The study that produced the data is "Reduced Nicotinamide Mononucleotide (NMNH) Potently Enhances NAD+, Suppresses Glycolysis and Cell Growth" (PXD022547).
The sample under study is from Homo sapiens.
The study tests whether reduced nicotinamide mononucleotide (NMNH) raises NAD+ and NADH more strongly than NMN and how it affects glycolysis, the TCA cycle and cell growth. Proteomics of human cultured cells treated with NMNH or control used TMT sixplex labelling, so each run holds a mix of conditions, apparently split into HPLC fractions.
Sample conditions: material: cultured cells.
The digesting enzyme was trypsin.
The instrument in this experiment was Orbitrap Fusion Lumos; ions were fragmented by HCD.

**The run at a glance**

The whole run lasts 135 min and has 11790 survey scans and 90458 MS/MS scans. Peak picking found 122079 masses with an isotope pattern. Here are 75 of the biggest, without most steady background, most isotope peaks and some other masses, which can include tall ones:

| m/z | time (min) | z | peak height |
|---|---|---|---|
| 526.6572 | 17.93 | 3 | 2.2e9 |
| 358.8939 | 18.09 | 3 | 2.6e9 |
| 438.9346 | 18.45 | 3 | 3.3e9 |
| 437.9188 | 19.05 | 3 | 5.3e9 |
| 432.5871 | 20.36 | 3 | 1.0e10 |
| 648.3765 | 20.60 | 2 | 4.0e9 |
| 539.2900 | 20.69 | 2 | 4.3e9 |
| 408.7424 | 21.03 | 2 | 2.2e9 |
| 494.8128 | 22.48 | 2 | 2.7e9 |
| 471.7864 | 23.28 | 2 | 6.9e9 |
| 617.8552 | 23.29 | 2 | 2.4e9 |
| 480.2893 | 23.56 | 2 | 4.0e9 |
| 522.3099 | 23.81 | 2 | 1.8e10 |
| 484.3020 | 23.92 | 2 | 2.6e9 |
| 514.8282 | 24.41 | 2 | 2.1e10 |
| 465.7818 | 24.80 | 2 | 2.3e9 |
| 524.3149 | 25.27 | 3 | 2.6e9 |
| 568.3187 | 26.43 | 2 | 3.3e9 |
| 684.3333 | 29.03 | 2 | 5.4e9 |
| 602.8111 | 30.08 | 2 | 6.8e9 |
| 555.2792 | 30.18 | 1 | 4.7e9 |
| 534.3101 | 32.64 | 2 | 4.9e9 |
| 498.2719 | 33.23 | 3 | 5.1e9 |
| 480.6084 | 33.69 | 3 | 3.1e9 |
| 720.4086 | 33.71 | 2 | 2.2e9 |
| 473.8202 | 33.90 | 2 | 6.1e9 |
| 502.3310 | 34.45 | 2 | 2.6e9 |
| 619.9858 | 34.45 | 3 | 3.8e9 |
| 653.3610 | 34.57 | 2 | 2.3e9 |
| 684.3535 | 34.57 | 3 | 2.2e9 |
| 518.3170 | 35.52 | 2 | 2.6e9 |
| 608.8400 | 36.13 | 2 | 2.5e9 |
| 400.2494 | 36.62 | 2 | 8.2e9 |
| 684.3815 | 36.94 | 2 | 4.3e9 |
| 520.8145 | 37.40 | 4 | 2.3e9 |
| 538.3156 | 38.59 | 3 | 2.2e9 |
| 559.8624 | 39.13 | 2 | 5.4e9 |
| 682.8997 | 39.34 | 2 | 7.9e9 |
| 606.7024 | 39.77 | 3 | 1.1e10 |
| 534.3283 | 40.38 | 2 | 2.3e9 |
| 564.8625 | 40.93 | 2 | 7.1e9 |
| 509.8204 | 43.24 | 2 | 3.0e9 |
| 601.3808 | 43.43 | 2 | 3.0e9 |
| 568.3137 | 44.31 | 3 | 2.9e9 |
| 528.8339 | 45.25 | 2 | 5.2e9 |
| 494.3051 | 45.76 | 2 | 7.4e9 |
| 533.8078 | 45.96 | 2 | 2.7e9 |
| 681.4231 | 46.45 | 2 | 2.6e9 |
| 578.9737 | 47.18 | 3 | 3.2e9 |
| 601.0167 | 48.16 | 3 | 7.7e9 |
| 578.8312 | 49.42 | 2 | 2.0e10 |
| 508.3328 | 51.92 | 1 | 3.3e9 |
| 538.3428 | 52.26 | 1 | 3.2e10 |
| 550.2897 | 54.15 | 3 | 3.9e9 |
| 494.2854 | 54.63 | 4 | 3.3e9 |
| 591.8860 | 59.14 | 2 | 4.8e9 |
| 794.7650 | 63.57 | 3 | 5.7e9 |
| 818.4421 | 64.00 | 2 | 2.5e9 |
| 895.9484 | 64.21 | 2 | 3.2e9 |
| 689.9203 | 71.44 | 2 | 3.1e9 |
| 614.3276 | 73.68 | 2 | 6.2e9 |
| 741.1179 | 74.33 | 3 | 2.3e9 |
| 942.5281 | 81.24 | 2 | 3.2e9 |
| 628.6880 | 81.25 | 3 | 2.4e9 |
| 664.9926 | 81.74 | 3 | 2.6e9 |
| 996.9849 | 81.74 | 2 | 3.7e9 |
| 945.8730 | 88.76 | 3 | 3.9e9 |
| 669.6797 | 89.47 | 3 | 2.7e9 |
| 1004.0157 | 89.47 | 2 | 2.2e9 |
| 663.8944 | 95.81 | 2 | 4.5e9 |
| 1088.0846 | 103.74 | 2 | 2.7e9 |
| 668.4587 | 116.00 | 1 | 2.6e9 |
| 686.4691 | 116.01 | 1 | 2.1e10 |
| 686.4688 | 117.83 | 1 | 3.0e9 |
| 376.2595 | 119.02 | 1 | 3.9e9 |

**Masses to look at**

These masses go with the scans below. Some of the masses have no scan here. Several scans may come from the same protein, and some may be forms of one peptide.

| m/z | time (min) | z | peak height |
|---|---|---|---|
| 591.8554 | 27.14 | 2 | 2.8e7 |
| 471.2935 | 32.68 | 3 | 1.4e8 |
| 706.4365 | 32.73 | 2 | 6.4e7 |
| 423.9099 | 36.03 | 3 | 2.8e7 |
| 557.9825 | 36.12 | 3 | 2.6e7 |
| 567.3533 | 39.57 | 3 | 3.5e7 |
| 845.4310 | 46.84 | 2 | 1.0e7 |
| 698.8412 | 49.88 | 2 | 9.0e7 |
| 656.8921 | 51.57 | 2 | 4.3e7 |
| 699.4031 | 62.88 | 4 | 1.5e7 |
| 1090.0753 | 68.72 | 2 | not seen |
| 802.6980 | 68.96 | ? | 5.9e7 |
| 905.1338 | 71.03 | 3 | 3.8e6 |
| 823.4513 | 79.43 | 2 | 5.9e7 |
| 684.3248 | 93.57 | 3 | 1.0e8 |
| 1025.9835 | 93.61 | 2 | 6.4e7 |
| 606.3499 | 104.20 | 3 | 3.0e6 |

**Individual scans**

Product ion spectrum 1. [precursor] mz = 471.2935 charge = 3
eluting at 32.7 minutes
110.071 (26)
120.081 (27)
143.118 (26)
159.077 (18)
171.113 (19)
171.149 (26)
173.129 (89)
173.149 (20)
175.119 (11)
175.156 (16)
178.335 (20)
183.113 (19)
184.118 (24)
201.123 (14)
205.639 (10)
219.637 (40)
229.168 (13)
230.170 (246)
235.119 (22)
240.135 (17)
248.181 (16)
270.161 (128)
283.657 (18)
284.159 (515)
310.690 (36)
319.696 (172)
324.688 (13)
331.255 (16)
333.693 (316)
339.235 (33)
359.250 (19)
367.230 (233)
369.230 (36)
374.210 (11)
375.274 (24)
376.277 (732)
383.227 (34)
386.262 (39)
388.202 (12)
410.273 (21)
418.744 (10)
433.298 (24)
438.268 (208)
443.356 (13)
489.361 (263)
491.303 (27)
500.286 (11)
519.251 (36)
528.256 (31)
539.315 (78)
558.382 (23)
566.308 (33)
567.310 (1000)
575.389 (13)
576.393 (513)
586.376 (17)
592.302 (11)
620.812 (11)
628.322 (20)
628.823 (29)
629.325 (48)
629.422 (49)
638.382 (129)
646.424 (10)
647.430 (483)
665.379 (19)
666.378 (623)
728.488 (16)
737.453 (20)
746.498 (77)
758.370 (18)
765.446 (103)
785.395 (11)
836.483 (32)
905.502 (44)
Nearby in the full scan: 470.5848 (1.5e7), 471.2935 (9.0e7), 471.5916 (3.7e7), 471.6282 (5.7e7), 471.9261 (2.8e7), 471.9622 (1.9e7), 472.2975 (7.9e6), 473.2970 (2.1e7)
Hits:
1. [+229.1629]-HAEVVASIK[+229.1629] (prob. 0.99)
From: Na(+)/H(+) exchange regulatory cofactor NHE-RF2 (NHERF2, Q15599)
Assigned peaks:
376.277	y1
489.361	y2
576.393	y3
647.430	y4
746.498	y5
367.230	b1
184.118	b1++
438.268	b2
219.637	b2++
567.310	b3
284.159	b3++
666.378	b4
333.693	b4++
765.446	b5
383.227	b5++
836.483	b6
418.744	b6++
359.250	y1-NH3
558.382	y3-H2O
629.422	y4-H2O
728.488	y5-H2O
324.688	b4-H2O++
905.502	b7-H2O
339.235	a1
410.273	a2
539.315	a3
638.382	a4
737.453	a5
143.118	int(VA-CO)
159.077	int(AS)
171.113	int(VA)
173.129	int(SI-CO)
183.113	int(SI-H2O)
201.123	int(SI)
110.071	Imm-H
230.170	whole tag

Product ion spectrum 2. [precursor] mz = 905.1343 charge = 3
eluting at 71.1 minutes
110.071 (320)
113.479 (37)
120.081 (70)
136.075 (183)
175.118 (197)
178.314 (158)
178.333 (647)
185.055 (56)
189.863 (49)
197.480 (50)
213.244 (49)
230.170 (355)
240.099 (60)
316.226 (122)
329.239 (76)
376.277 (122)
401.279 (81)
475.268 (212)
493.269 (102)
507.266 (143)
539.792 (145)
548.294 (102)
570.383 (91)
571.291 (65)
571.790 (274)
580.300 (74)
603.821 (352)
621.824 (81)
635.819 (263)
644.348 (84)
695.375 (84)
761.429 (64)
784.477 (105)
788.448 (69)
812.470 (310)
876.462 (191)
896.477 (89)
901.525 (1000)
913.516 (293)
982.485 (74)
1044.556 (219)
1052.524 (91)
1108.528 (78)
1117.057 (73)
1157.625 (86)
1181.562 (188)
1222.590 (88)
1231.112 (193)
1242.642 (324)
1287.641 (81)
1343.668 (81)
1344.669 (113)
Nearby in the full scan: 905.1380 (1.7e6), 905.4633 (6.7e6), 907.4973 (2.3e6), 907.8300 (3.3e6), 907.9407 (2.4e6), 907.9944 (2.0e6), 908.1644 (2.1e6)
Hits: no confident match

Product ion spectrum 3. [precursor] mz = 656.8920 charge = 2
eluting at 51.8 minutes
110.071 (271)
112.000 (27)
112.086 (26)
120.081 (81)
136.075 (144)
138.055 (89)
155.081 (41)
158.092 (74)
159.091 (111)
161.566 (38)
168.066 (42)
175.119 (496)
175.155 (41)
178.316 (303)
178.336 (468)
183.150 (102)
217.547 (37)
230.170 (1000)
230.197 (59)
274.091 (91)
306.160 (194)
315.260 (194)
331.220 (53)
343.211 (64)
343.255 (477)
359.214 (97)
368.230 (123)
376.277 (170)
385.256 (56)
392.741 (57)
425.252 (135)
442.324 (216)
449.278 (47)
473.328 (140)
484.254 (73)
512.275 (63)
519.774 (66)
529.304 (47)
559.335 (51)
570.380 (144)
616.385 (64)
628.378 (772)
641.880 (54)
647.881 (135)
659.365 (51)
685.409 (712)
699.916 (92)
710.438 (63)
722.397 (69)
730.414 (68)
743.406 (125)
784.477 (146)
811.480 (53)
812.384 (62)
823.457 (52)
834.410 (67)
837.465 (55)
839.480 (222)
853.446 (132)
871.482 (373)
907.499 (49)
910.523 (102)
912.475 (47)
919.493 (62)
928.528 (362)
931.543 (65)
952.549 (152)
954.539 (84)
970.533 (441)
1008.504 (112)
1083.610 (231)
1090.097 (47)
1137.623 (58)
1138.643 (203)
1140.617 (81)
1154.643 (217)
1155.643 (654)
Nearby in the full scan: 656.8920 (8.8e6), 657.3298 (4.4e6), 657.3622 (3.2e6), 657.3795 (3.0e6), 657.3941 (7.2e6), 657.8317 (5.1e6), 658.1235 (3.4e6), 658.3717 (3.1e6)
Hits:
1. [+229.1629]-LVQDVSGPLR (prob. 0.99)
From: a variant or close relative of Na(+)/H(+) exchange regulatory cofactor NHE-RF2 (NHERF2, Q15599)
Assigned peaks:
175.119	y1
385.256	y3
529.304	y5
628.378	y6
743.406	y7
970.533	y9
343.255	b1
442.324	b2
570.380	b3
685.409	b4
784.477	b5
928.528	b7
158.092	y1-NH3
368.230	y3-NH3
425.252	y4-NH3
853.446	y8-H2O
910.523	b7-H2O
315.260	a1
155.081	int(GP)
112.086	Imm-R-NH3
230.170	whole tag

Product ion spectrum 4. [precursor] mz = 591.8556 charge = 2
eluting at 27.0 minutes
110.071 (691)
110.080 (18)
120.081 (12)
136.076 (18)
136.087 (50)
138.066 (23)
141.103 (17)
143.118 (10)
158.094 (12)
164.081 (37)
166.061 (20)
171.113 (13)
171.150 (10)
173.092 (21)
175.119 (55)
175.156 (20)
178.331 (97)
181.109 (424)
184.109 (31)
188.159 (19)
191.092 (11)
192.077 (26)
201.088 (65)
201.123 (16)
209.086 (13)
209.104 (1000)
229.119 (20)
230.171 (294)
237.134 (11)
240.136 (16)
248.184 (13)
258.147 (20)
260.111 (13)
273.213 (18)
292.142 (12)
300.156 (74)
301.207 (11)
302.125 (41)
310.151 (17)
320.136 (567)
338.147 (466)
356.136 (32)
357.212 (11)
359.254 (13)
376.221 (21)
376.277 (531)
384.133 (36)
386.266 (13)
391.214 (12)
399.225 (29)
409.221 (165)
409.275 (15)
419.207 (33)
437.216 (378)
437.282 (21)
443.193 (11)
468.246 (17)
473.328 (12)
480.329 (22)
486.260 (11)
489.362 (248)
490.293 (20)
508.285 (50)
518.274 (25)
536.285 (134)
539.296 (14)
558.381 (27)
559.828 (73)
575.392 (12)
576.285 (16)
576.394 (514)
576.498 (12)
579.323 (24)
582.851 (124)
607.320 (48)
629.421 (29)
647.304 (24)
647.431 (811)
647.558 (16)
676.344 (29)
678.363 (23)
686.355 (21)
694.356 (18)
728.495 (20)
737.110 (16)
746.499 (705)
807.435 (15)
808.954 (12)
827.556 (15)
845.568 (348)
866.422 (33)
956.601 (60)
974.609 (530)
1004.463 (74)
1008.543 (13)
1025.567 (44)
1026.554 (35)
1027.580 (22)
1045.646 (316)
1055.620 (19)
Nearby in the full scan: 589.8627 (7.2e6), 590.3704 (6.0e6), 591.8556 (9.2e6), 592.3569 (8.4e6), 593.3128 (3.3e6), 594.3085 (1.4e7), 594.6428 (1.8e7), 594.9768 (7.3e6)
Compared with scan 1, the neutral mass is about 229.16 Da lighter. Recurring here: scan 1's y1, y2, y3, y4 and y5. Moved by the same mass: scan 1's b2 to 209.104, b3 to 338.147, b4 to 437.216, b5 to 536.285, b6 to 607.320.
Hits:
1. HAEVVASIK[+229.1629] (prob. 0.99)
From: Na(+)/H(+) exchange regulatory cofactor NHE-RF2 (NHERF2, Q15599)
Assigned peaks:
376.277	y1
489.362	y2
576.394	y3
647.431	y4
746.499	y5
845.568	y6
974.609	y7
1045.646	y8
209.104	b2
338.147	b3
437.216	b4
536.285	b5
607.320	b6
694.356	b7
807.435	b8
359.254	y1-NH3
558.381	y3-H2O
629.421	y4-H2O
728.495	y5-H2O
827.556	y6-H2O
956.601	y7-H2O
191.092	b2-H2O
320.136	b3-H2O
419.207	b4-H2O
518.274	b5-H2O
676.344	b7-H2O
181.109	a2
310.151	a3
409.221	a4
579.323	a6
582.851	precursor-H2O++
143.118	int(VA-CO)
171.113	int(VA)
173.092	int(AE-CO)
201.088	int(AE)
201.123	int(SI)
229.119	int(EV)
240.136	int(VAS-H2O)
258.147	int(VAS)
300.156	int(AEV)
357.212	int(VVAS)
399.225	int(AEVV)
110.071	Imm-H
230.171	whole tag

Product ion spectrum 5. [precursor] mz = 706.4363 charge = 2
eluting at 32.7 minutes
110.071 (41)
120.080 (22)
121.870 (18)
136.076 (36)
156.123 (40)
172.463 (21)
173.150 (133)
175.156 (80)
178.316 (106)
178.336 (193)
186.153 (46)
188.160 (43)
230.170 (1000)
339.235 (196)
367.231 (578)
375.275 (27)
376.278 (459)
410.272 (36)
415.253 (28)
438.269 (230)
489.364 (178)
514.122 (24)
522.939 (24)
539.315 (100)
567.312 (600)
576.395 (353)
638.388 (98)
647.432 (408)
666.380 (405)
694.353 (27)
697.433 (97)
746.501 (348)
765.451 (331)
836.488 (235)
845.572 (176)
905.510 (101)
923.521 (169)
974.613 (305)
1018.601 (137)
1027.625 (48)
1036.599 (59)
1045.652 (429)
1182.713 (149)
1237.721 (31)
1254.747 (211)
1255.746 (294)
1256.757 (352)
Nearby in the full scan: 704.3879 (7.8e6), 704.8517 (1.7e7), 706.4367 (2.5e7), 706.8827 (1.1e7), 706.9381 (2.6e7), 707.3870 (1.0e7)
The same neutral mass as scan 1, in a different charge state and at about the same time. Shared peaks include scan 1's b4, b5, b6, y1, y2, y3, y4 and y5.
Hits:
1. [+229.1629]-HAEVVASIK[+229.1629] (prob. 0.99)
From: Na(+)/H(+) exchange regulatory cofactor NHE-RF2 (NHERF2, Q15599)
Assigned peaks:
376.278	y1
489.364	y2
576.395	y3
647.432	y4
746.501	y5
845.572	y6
974.613	y7
1045.652	y8
367.231	b1
438.269	b2
567.312	b3
666.380	b4
765.451	b5
836.488	b6
923.521	b7
1036.599	b8
905.510	b7-H2O
1018.601	b8-H2O
339.235	a1
410.272	a2
539.315	a3
638.388	a4
697.433	precursor-H2O++
110.071	Imm-H
230.170	whole tag

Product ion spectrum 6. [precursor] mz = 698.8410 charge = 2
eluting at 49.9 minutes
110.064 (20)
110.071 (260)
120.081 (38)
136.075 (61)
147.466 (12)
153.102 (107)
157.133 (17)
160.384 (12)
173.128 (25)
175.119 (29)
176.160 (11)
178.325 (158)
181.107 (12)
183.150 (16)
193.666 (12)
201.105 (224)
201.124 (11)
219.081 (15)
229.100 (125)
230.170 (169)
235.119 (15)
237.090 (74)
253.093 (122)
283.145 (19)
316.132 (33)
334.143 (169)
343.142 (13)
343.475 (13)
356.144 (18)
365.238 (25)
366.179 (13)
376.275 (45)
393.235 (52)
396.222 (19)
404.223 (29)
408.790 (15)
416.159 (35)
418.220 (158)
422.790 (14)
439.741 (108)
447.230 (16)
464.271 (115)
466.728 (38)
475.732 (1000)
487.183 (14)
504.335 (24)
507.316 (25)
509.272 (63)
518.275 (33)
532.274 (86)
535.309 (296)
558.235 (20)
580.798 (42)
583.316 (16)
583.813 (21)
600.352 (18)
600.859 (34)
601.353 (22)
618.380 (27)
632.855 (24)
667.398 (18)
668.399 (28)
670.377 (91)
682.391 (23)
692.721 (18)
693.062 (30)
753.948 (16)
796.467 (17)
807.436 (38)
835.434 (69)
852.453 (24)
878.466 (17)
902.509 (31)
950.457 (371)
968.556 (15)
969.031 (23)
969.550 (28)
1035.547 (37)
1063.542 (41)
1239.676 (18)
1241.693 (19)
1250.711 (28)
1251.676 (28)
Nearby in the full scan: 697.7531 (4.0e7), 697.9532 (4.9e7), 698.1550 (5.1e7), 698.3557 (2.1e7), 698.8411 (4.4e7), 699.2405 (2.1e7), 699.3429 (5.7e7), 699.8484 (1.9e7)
Hits:
1. [+229.1629]-YAAYHDLPMS (prob. 0.99)
From: Deoxyribose-phosphate aldolase (DERA, Q9Y315)
Assigned peaks:
237.090	y2
334.143	y3
447.230	y4
393.235	b1
464.271	b2
535.309	b3
835.434	b5
418.220	b5++
950.457	b6
475.732	b6++
1063.542	b7
532.274	b7++
580.798	b8++
219.081	y2-H2O
316.132	y3-H2O
466.728	b6-H2O++
365.238	a1
507.316	a3
807.436	a5
1035.547	a7
201.105	int(PM-CO)
229.100	int(PM)
253.093	int(HD)
366.179	int(HDL)
416.159	int(YHD)
110.071	Imm-H
136.075	Imm-Y
230.170	whole tag

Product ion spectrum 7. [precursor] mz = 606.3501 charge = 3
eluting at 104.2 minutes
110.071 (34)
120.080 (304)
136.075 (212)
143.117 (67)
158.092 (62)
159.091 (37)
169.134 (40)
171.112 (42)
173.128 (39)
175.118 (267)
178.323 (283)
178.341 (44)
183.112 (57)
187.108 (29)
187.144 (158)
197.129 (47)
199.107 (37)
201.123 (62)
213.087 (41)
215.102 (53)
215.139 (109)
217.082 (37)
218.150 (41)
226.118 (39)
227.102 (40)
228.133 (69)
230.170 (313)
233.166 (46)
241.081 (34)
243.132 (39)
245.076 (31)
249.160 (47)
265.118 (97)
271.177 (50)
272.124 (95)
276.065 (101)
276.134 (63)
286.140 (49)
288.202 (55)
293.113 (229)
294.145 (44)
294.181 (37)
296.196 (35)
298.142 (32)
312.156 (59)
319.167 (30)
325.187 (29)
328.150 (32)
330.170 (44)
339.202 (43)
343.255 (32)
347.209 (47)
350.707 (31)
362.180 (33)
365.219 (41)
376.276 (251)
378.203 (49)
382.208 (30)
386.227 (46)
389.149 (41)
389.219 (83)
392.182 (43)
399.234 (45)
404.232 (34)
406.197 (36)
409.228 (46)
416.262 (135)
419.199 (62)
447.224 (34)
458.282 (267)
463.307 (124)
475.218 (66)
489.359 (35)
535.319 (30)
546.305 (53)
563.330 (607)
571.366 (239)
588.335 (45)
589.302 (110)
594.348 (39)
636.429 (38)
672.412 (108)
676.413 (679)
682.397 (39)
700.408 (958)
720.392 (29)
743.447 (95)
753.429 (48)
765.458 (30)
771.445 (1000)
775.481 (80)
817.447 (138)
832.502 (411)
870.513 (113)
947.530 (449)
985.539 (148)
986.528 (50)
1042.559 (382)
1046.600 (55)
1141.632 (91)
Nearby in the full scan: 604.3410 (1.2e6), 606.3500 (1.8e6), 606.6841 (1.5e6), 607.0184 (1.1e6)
Hits:
1. [+229.1629]-LDLEAVDGVIFQLR (prob. 0.99)
From: Isoform 1 of Putative E3 ubiquitin-protein ligase UNKL (UNKL, Q9H9P5-1) (or a close relative)
Assigned peaks:
175.118	y1
288.202	y2
416.262	y3
563.330	y4
676.413	y5
775.481	y6
832.502	y7
947.530	y8
1046.600	y9
343.255	b1
458.282	b2
571.366	b3
700.408	b4
771.445	b5
870.513	b6
985.539	b7
1042.559	b8
1141.632	b9
158.092	y1-NH3
271.177	y2-NH3
399.234	y3-NH3
546.305	y4-NH3
682.397	b4-H2O
753.429	b5-H2O
672.412	a4
743.447	a5
143.117	int(AV-CO)
171.112	int(AV)
187.108	int(VD-CO)
215.102	int(VD)
215.139	int(LE-CO)
243.132	int(LE)
272.124	int(VDG)
276.134	int(FQ)
286.140	int(AVD)
389.219	int(IFQ)
120.080	Imm-F
230.170	whole tag

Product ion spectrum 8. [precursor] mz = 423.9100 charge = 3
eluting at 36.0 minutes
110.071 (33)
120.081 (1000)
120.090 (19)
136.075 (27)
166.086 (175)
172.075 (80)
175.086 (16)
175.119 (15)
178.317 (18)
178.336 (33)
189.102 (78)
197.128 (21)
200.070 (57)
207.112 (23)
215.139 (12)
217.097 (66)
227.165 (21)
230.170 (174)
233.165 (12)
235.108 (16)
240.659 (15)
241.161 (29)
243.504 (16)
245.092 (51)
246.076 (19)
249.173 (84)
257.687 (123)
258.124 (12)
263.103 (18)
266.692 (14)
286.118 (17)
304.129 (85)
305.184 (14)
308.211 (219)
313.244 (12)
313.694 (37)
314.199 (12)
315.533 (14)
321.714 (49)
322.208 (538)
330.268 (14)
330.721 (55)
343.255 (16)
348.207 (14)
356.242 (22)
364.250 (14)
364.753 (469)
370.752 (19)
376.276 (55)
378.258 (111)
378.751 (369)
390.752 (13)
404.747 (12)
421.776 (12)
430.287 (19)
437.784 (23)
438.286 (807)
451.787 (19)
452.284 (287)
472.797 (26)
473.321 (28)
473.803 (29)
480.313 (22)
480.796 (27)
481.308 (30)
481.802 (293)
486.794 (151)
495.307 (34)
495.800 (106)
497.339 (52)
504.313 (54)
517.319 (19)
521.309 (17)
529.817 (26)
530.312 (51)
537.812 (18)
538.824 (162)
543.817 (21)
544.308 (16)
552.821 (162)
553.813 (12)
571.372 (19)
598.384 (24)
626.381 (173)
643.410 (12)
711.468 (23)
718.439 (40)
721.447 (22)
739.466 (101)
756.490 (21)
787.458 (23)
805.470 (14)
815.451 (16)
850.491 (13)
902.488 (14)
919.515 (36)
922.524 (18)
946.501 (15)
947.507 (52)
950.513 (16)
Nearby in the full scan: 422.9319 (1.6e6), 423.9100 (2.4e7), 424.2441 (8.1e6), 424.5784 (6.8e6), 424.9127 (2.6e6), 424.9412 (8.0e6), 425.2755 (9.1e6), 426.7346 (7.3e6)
Hits:
1. [+229.1629]-KREIFSNF (prob. 0.60)
From: Na(+)/H(+) exchange regulatory cofactor NHE-RF2 (NHERF2, Q15599), if the peptide is right
Assigned peaks:
166.086	y1
257.687	b2++
643.410	b3
322.208	b3++
756.490	b4
378.751	b4++
452.284	b5++
495.800	b6++
552.821	b7++
263.103	y2-NH3
497.339	b2-NH3
249.173	b2-NH3++
626.381	b3-NH3
313.694	b3-NH3++
739.466	b4-NH3
486.794	b6-H2O++
543.817	b7-H2O++
544.308	b7-NH3++
330.268	a1
207.112	int(FS-CO)
217.097	int(FS-H2O)
235.108	int(FS)
120.081	Imm-F
230.170	whole tag

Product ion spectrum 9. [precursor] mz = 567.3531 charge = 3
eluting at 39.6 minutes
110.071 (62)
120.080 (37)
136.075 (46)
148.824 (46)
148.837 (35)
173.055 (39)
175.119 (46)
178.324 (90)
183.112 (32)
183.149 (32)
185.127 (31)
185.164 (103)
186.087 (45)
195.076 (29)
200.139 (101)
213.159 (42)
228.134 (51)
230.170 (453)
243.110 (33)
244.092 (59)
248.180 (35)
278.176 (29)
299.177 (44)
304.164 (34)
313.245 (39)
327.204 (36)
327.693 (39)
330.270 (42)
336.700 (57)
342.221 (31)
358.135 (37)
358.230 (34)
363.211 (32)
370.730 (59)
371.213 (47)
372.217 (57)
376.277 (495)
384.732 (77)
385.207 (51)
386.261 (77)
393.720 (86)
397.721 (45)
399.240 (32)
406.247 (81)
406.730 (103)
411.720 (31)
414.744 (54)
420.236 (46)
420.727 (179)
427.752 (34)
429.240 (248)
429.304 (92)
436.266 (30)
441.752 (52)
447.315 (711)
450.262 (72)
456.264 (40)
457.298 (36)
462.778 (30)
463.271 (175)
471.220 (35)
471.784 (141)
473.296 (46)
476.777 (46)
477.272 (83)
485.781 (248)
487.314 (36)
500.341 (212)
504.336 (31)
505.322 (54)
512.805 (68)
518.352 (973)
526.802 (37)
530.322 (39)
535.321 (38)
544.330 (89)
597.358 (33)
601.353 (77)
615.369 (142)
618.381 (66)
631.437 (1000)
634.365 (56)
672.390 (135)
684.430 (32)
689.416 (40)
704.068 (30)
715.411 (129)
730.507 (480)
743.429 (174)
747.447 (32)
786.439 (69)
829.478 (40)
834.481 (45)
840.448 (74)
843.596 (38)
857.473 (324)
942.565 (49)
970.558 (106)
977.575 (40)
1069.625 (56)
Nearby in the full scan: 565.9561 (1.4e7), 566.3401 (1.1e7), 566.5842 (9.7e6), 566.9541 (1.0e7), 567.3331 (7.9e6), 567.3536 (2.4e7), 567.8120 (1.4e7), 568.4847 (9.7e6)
Hits:
1. AAK[+229.1629]DGANIVIAAK[+229.1629] (prob. 0.99)
From: Hydroxysteroid dehydrogenase-like protein 2 (HSDL2, Q6YN16)
Assigned peaks:
376.277	y1
447.315	y2
518.352	y3
631.437	y4
730.507	y5
843.596	y6
500.341	b3
615.369	b4
672.390	b5
336.700	b5++
743.429	b6
372.217	b6++
857.473	b7
429.240	b7++
970.558	b8
485.781	b8++
1069.625	b9
535.321	b9++
429.304	y2-H2O
597.358	b4-H2O
327.693	b5-H2O++
363.211	b6-H2O++
840.448	b7-NH3
420.236	b7-H2O++
420.727	b7-NH3++
476.777	b8-H2O++
477.272	b8-NH3++
526.802	b9-NH3++
829.478	a7
942.565	a8
173.055	int(DG)
185.164	int(IV-CO)
186.087	int(AN)
200.139	int(NI-CO)
213.159	int(IV)
228.134	int(NI)
243.110	int(GAN)
244.092	int(DGA)
327.204	int(NIV)
358.135	int(DGAN)
473.296	int(K[+229.1629]D)
544.330	int(AK[+229.1629]D)
601.353	int(AK[+229.1629]DG)
230.170	whole tag

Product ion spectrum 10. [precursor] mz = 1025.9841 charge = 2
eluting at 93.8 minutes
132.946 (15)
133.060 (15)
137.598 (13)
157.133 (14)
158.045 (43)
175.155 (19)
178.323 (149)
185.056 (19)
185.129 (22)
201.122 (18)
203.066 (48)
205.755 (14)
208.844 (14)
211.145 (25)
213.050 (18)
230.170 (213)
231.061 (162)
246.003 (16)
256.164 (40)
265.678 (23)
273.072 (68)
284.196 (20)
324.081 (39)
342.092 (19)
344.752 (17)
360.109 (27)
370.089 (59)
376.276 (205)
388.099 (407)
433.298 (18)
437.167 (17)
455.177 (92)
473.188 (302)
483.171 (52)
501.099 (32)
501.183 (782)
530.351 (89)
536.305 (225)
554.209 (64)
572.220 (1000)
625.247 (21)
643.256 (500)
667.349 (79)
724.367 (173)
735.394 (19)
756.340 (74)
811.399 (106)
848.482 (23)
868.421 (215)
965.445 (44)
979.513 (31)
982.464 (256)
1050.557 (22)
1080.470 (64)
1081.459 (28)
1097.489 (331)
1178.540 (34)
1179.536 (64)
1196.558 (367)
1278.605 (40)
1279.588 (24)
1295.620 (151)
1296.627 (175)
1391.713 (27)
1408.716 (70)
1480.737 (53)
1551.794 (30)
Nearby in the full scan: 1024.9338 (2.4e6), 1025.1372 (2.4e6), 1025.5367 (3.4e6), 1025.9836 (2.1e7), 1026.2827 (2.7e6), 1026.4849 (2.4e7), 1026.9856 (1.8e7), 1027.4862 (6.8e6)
Hits:
1. [+42.0106]-DDDIAALVVDNGSGMC[+57.0215]K[+229.1629] (prob. 0.99)
From: Actin, cytoplasmic 1 (ACTB, P60709)
Assigned peaks:
376.276	y1
536.305	y2
667.349	y3
724.367	y4
811.399	y5
868.421	y6
982.464	y7
1097.489	y8
1196.558	y9
1295.620	y10
1408.716	y11
158.045	b1
273.072	b2
388.099	b3
501.183	b4
572.220	b5
643.256	b6
756.340	b7
965.445	y7-NH3
1080.470	y8-NH3
1178.540	y9-H2O
1179.536	y9-NH3
1278.605	y10-NH3
370.089	b3-H2O
483.171	b4-H2O
554.209	b5-H2O
625.247	b6-H2O
473.188	a4
157.133	int(IA-CO)
185.129	int(IA)
203.066	int(DD-CO)
231.061	int(DD)
256.164	int(IAA)
284.196	int(ALV)
230.170	whole tag
1296.627	y10 iso1

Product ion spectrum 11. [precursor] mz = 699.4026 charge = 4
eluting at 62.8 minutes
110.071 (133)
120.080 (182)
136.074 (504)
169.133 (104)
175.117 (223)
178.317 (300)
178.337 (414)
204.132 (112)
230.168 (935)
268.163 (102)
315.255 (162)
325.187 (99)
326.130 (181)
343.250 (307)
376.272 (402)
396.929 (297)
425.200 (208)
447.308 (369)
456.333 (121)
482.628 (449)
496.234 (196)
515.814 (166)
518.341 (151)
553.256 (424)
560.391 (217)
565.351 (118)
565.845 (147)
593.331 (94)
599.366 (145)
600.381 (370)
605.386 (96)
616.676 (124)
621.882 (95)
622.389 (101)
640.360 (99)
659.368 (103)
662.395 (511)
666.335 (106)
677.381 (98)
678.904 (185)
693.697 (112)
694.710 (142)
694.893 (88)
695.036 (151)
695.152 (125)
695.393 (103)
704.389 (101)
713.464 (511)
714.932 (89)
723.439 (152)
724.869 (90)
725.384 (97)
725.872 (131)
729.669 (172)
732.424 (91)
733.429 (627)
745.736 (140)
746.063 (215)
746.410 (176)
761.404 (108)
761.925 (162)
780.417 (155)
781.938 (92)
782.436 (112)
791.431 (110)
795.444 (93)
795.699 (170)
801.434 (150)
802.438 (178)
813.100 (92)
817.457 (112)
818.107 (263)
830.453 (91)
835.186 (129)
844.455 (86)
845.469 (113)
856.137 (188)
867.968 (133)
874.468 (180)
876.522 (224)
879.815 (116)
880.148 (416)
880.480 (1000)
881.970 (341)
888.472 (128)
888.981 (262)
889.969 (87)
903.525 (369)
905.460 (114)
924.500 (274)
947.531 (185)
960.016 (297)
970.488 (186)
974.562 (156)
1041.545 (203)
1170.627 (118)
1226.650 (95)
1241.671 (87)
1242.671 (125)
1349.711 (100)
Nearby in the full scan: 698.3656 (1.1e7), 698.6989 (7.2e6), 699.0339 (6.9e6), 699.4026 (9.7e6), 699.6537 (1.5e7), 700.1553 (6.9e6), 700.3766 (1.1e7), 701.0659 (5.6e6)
Hits:
1. [+229.1629]-ILGSLYAASEDQEK[+229.1629]RDIAK[+229.1629] (prob. 0.99)
From: RNA polymerase-associated protein CTR9 homolog (CTR9, Q6PD62)
Assigned peaks:
376.272	y1
447.308	y2
560.391	y3
396.929	y6+++
723.439	y8++
482.628	y8+++
845.469	y10++
888.981	y11++
924.500	y12++
616.676	y12+++
960.016	y13++
640.360	y13+++
1041.545	y14++
694.710	y14+++
761.404	y16+++
780.417	y17+++
1226.650	y18++
818.107	y18+++
343.250	b1
456.333	b2
600.381	b4
713.464	b5
876.522	b6
1349.711	b11
745.736	b16+++
714.932	y8-NH3++
880.480	y11-NH3++
315.255	a1
694.893	precursor-H2O++++
695.152	precursor-NH3++++
136.074	Imm-Y
230.168	whole tag

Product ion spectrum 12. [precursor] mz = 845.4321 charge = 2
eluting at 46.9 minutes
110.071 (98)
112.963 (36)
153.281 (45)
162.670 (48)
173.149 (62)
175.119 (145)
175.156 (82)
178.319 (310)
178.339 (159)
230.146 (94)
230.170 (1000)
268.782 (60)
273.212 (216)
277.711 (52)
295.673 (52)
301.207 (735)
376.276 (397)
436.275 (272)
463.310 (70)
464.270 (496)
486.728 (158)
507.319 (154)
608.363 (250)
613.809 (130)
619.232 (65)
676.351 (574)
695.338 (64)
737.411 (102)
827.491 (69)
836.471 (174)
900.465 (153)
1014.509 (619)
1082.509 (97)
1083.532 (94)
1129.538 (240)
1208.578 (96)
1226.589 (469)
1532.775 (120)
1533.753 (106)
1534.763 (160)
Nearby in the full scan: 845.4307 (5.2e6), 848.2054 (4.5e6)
Hits:
1. [+229.1629]-AYPN[+0.9840]NYETMK[+229.1629] (prob. 0.99)
From: RNA polymerase-associated protein CTR9 homolog (CTR9, Q6PD62)
Assigned peaks:
376.276	y1
507.319	y2
608.363	y3
737.411	y4
900.465	y5
1014.509	y6
1129.538	y7
1226.589	y8
613.809	y8++
695.338	y9++
301.207	b1
464.270	b2
676.351	b4
1082.509	b7
1208.578	y8-H2O
273.212	a1
436.275	a2
619.232	int(PN[+0.9840]NYE)
230.170	whole tag

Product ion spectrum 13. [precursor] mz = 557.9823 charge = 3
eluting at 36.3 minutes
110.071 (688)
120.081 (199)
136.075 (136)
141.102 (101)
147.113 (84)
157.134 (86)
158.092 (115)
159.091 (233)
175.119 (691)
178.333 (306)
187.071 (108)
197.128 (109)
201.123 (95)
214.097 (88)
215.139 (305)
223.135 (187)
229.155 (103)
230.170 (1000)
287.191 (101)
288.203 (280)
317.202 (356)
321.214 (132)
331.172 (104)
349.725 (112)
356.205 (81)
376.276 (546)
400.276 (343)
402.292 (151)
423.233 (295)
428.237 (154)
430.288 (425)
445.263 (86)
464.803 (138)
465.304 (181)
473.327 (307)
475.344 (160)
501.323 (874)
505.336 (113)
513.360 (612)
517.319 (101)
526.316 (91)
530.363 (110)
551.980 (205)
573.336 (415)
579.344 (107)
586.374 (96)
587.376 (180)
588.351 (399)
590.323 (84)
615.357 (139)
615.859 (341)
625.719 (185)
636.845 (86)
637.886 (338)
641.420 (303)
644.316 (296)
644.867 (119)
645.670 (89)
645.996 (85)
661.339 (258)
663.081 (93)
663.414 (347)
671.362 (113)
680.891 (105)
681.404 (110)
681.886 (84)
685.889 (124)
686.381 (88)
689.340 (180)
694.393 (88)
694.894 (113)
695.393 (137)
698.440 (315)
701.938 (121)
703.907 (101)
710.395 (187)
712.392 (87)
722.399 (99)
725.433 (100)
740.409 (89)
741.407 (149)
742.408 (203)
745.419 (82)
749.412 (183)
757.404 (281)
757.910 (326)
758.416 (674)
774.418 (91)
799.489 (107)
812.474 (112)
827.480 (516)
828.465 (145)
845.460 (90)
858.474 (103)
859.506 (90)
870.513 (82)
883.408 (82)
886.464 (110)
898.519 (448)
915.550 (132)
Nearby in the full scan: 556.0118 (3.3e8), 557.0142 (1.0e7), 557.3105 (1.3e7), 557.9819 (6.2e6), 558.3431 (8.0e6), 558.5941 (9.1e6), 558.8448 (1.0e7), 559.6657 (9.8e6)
Hits:
1. [+229.1629]-GLLQGEALSEGGRR (prob. 0.99)
From: Caskin-2 (CASKIN2, Q8WXE0)
Assigned peaks:
175.119	y1
445.263	y4
223.135	y4++
661.339	y6
331.172	y6++
774.418	y7
845.460	y8
423.233	y8++
287.191	b1
400.276	b2
513.360	b3
641.420	b4
698.440	b5
827.480	b6
898.519	b7
749.412	b13++
158.092	y1-NH3
428.237	y4-NH3
644.316	y6-NH3
740.409	b13-H2O++
799.489	a6
551.980	precursor-H2O+++
230.170	whole tag

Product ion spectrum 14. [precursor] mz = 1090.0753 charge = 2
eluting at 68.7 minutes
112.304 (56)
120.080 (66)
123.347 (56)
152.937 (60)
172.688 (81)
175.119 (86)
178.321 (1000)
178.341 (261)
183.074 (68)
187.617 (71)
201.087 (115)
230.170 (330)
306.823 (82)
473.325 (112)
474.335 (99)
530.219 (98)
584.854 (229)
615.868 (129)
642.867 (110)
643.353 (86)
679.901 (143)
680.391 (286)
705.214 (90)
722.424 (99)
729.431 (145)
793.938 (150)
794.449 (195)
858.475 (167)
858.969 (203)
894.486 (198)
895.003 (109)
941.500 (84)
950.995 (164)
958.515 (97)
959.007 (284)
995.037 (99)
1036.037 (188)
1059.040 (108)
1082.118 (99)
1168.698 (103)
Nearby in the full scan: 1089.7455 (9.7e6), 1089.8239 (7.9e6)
Hits: not identified

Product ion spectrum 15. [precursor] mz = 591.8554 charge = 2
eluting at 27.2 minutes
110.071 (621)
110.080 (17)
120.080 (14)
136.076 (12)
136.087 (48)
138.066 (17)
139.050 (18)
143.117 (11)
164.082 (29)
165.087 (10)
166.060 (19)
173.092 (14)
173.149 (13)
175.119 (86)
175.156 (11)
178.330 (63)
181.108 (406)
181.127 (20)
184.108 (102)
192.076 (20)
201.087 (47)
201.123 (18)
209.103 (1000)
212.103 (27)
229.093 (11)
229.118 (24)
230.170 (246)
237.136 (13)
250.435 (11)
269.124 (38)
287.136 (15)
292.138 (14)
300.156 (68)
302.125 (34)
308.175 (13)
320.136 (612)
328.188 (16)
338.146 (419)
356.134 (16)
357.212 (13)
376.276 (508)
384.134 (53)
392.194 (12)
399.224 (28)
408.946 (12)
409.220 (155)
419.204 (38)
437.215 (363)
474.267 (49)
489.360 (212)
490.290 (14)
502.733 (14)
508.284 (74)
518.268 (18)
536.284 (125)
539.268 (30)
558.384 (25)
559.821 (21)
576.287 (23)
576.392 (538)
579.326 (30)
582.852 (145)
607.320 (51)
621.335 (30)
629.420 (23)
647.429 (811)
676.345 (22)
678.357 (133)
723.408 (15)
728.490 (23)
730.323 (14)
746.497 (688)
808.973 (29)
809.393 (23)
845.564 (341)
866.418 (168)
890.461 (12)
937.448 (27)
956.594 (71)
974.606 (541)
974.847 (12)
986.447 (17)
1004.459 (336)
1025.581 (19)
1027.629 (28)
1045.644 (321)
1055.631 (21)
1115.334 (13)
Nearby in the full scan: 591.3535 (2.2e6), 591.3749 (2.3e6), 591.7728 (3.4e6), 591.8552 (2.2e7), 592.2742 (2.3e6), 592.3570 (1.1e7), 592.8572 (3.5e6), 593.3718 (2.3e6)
Same precursor as scan 4 and at about the same time. Shared peaks include that scan's y1, y2, y3, y4, y5, y6, y7 and y8.
Hits:
1. HAEVVASIK[+229.1629] (prob. 0.99)
From: Na(+)/H(+) exchange regulatory cofactor NHE-RF2 (NHERF2, Q15599)
Assigned peaks:
376.276	y1
489.360	y2
576.392	y3
647.429	y4
746.497	y5
845.564	y6
974.606	y7
1045.644	y8
209.103	b2
338.146	b3
437.215	b4
536.284	b5
607.320	b6
558.384	y3-H2O
629.420	y4-H2O
728.490	y5-H2O
956.594	y7-H2O
1027.629	y8-H2O
320.136	b3-H2O
419.204	b4-H2O
518.268	b5-H2O
676.345	b7-H2O
181.108	a2
409.220	a4
508.284	a5
579.326	a6
582.852	precursor-H2O++
173.092	int(AE-CO)
201.087	int(AE)
201.123	int(SI)
229.118	int(EV)
300.156	int(AEV)
328.188	int(EVV)
357.212	int(VVAS)
399.224	int(AEVV)
110.071	Imm-H
230.170	whole tag

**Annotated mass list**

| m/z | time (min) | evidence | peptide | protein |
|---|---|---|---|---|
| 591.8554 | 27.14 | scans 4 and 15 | HAEVVASIK[+229.1629] | NHERF2 |
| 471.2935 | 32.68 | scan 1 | [+229.1629]-HAEVVASIK[+229.1629] | NHERF2 |
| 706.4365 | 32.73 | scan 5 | [+229.1629]-HAEVVASIK[+229.1629] | NHERF2 |
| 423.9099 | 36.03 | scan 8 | [+229.1629]-KREIFSNF (uncertain) | NHERF2, if the peptide is right |
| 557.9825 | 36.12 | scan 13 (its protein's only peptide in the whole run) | [+229.1629]-GLLQGEALSEGGRR | CASKIN2 (rests on one peptide) |
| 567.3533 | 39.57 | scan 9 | AAK[+229.1629]DGANIVIAAK[+229.1629] | HSDL2 |
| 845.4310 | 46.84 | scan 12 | [+229.1629]-AYPN[+0.9840]NYETMK[+229.1629] | CTR9 |
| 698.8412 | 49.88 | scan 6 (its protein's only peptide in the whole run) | [+229.1629]-YAAYHDLPMS | DERA (rests on one peptide) |
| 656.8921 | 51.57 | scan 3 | [+229.1629]-LVQDVSGPLR | a variant or close relative of NHERF2 |
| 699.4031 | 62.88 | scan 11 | [+229.1629]-ILGSLYAASEDQEK[+229.1629]RDIAK[+229.1629] | CTR9 |
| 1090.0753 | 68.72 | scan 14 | unknown | - |
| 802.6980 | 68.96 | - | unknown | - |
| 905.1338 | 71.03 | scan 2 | unknown | - |
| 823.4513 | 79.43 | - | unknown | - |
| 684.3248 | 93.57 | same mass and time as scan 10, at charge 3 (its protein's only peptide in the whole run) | [+42.0106]-DDDIAALVVDNGSGMC[+57.0215]K[+229.1629] | ACTB (rests on one peptide) |
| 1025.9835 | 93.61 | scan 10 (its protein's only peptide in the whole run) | [+42.0106]-DDDIAALVVDNGSGMC[+57.0215]K[+229.1629] | ACTB (rests on one peptide) |
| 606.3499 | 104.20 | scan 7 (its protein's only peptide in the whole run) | [+229.1629]-LDLEAVDGVIFQLR | UNKL (or a close relative) (rests on one peptide) |

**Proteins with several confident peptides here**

- Scans 1, 3, 4, 5 and 15: 2 peptides of Na(+)/H(+) exchange regulatory cofactor NHE-RF2 (NHERF2, Q15599) or of its close relatives. Scan 8 may belong here too.
- Scans 11 and 12: 2 peptides of RNA polymerase-associated protein CTR9 homolog (CTR9, Q6PD62). These scans cover residues 370-398 of its 1173 residues.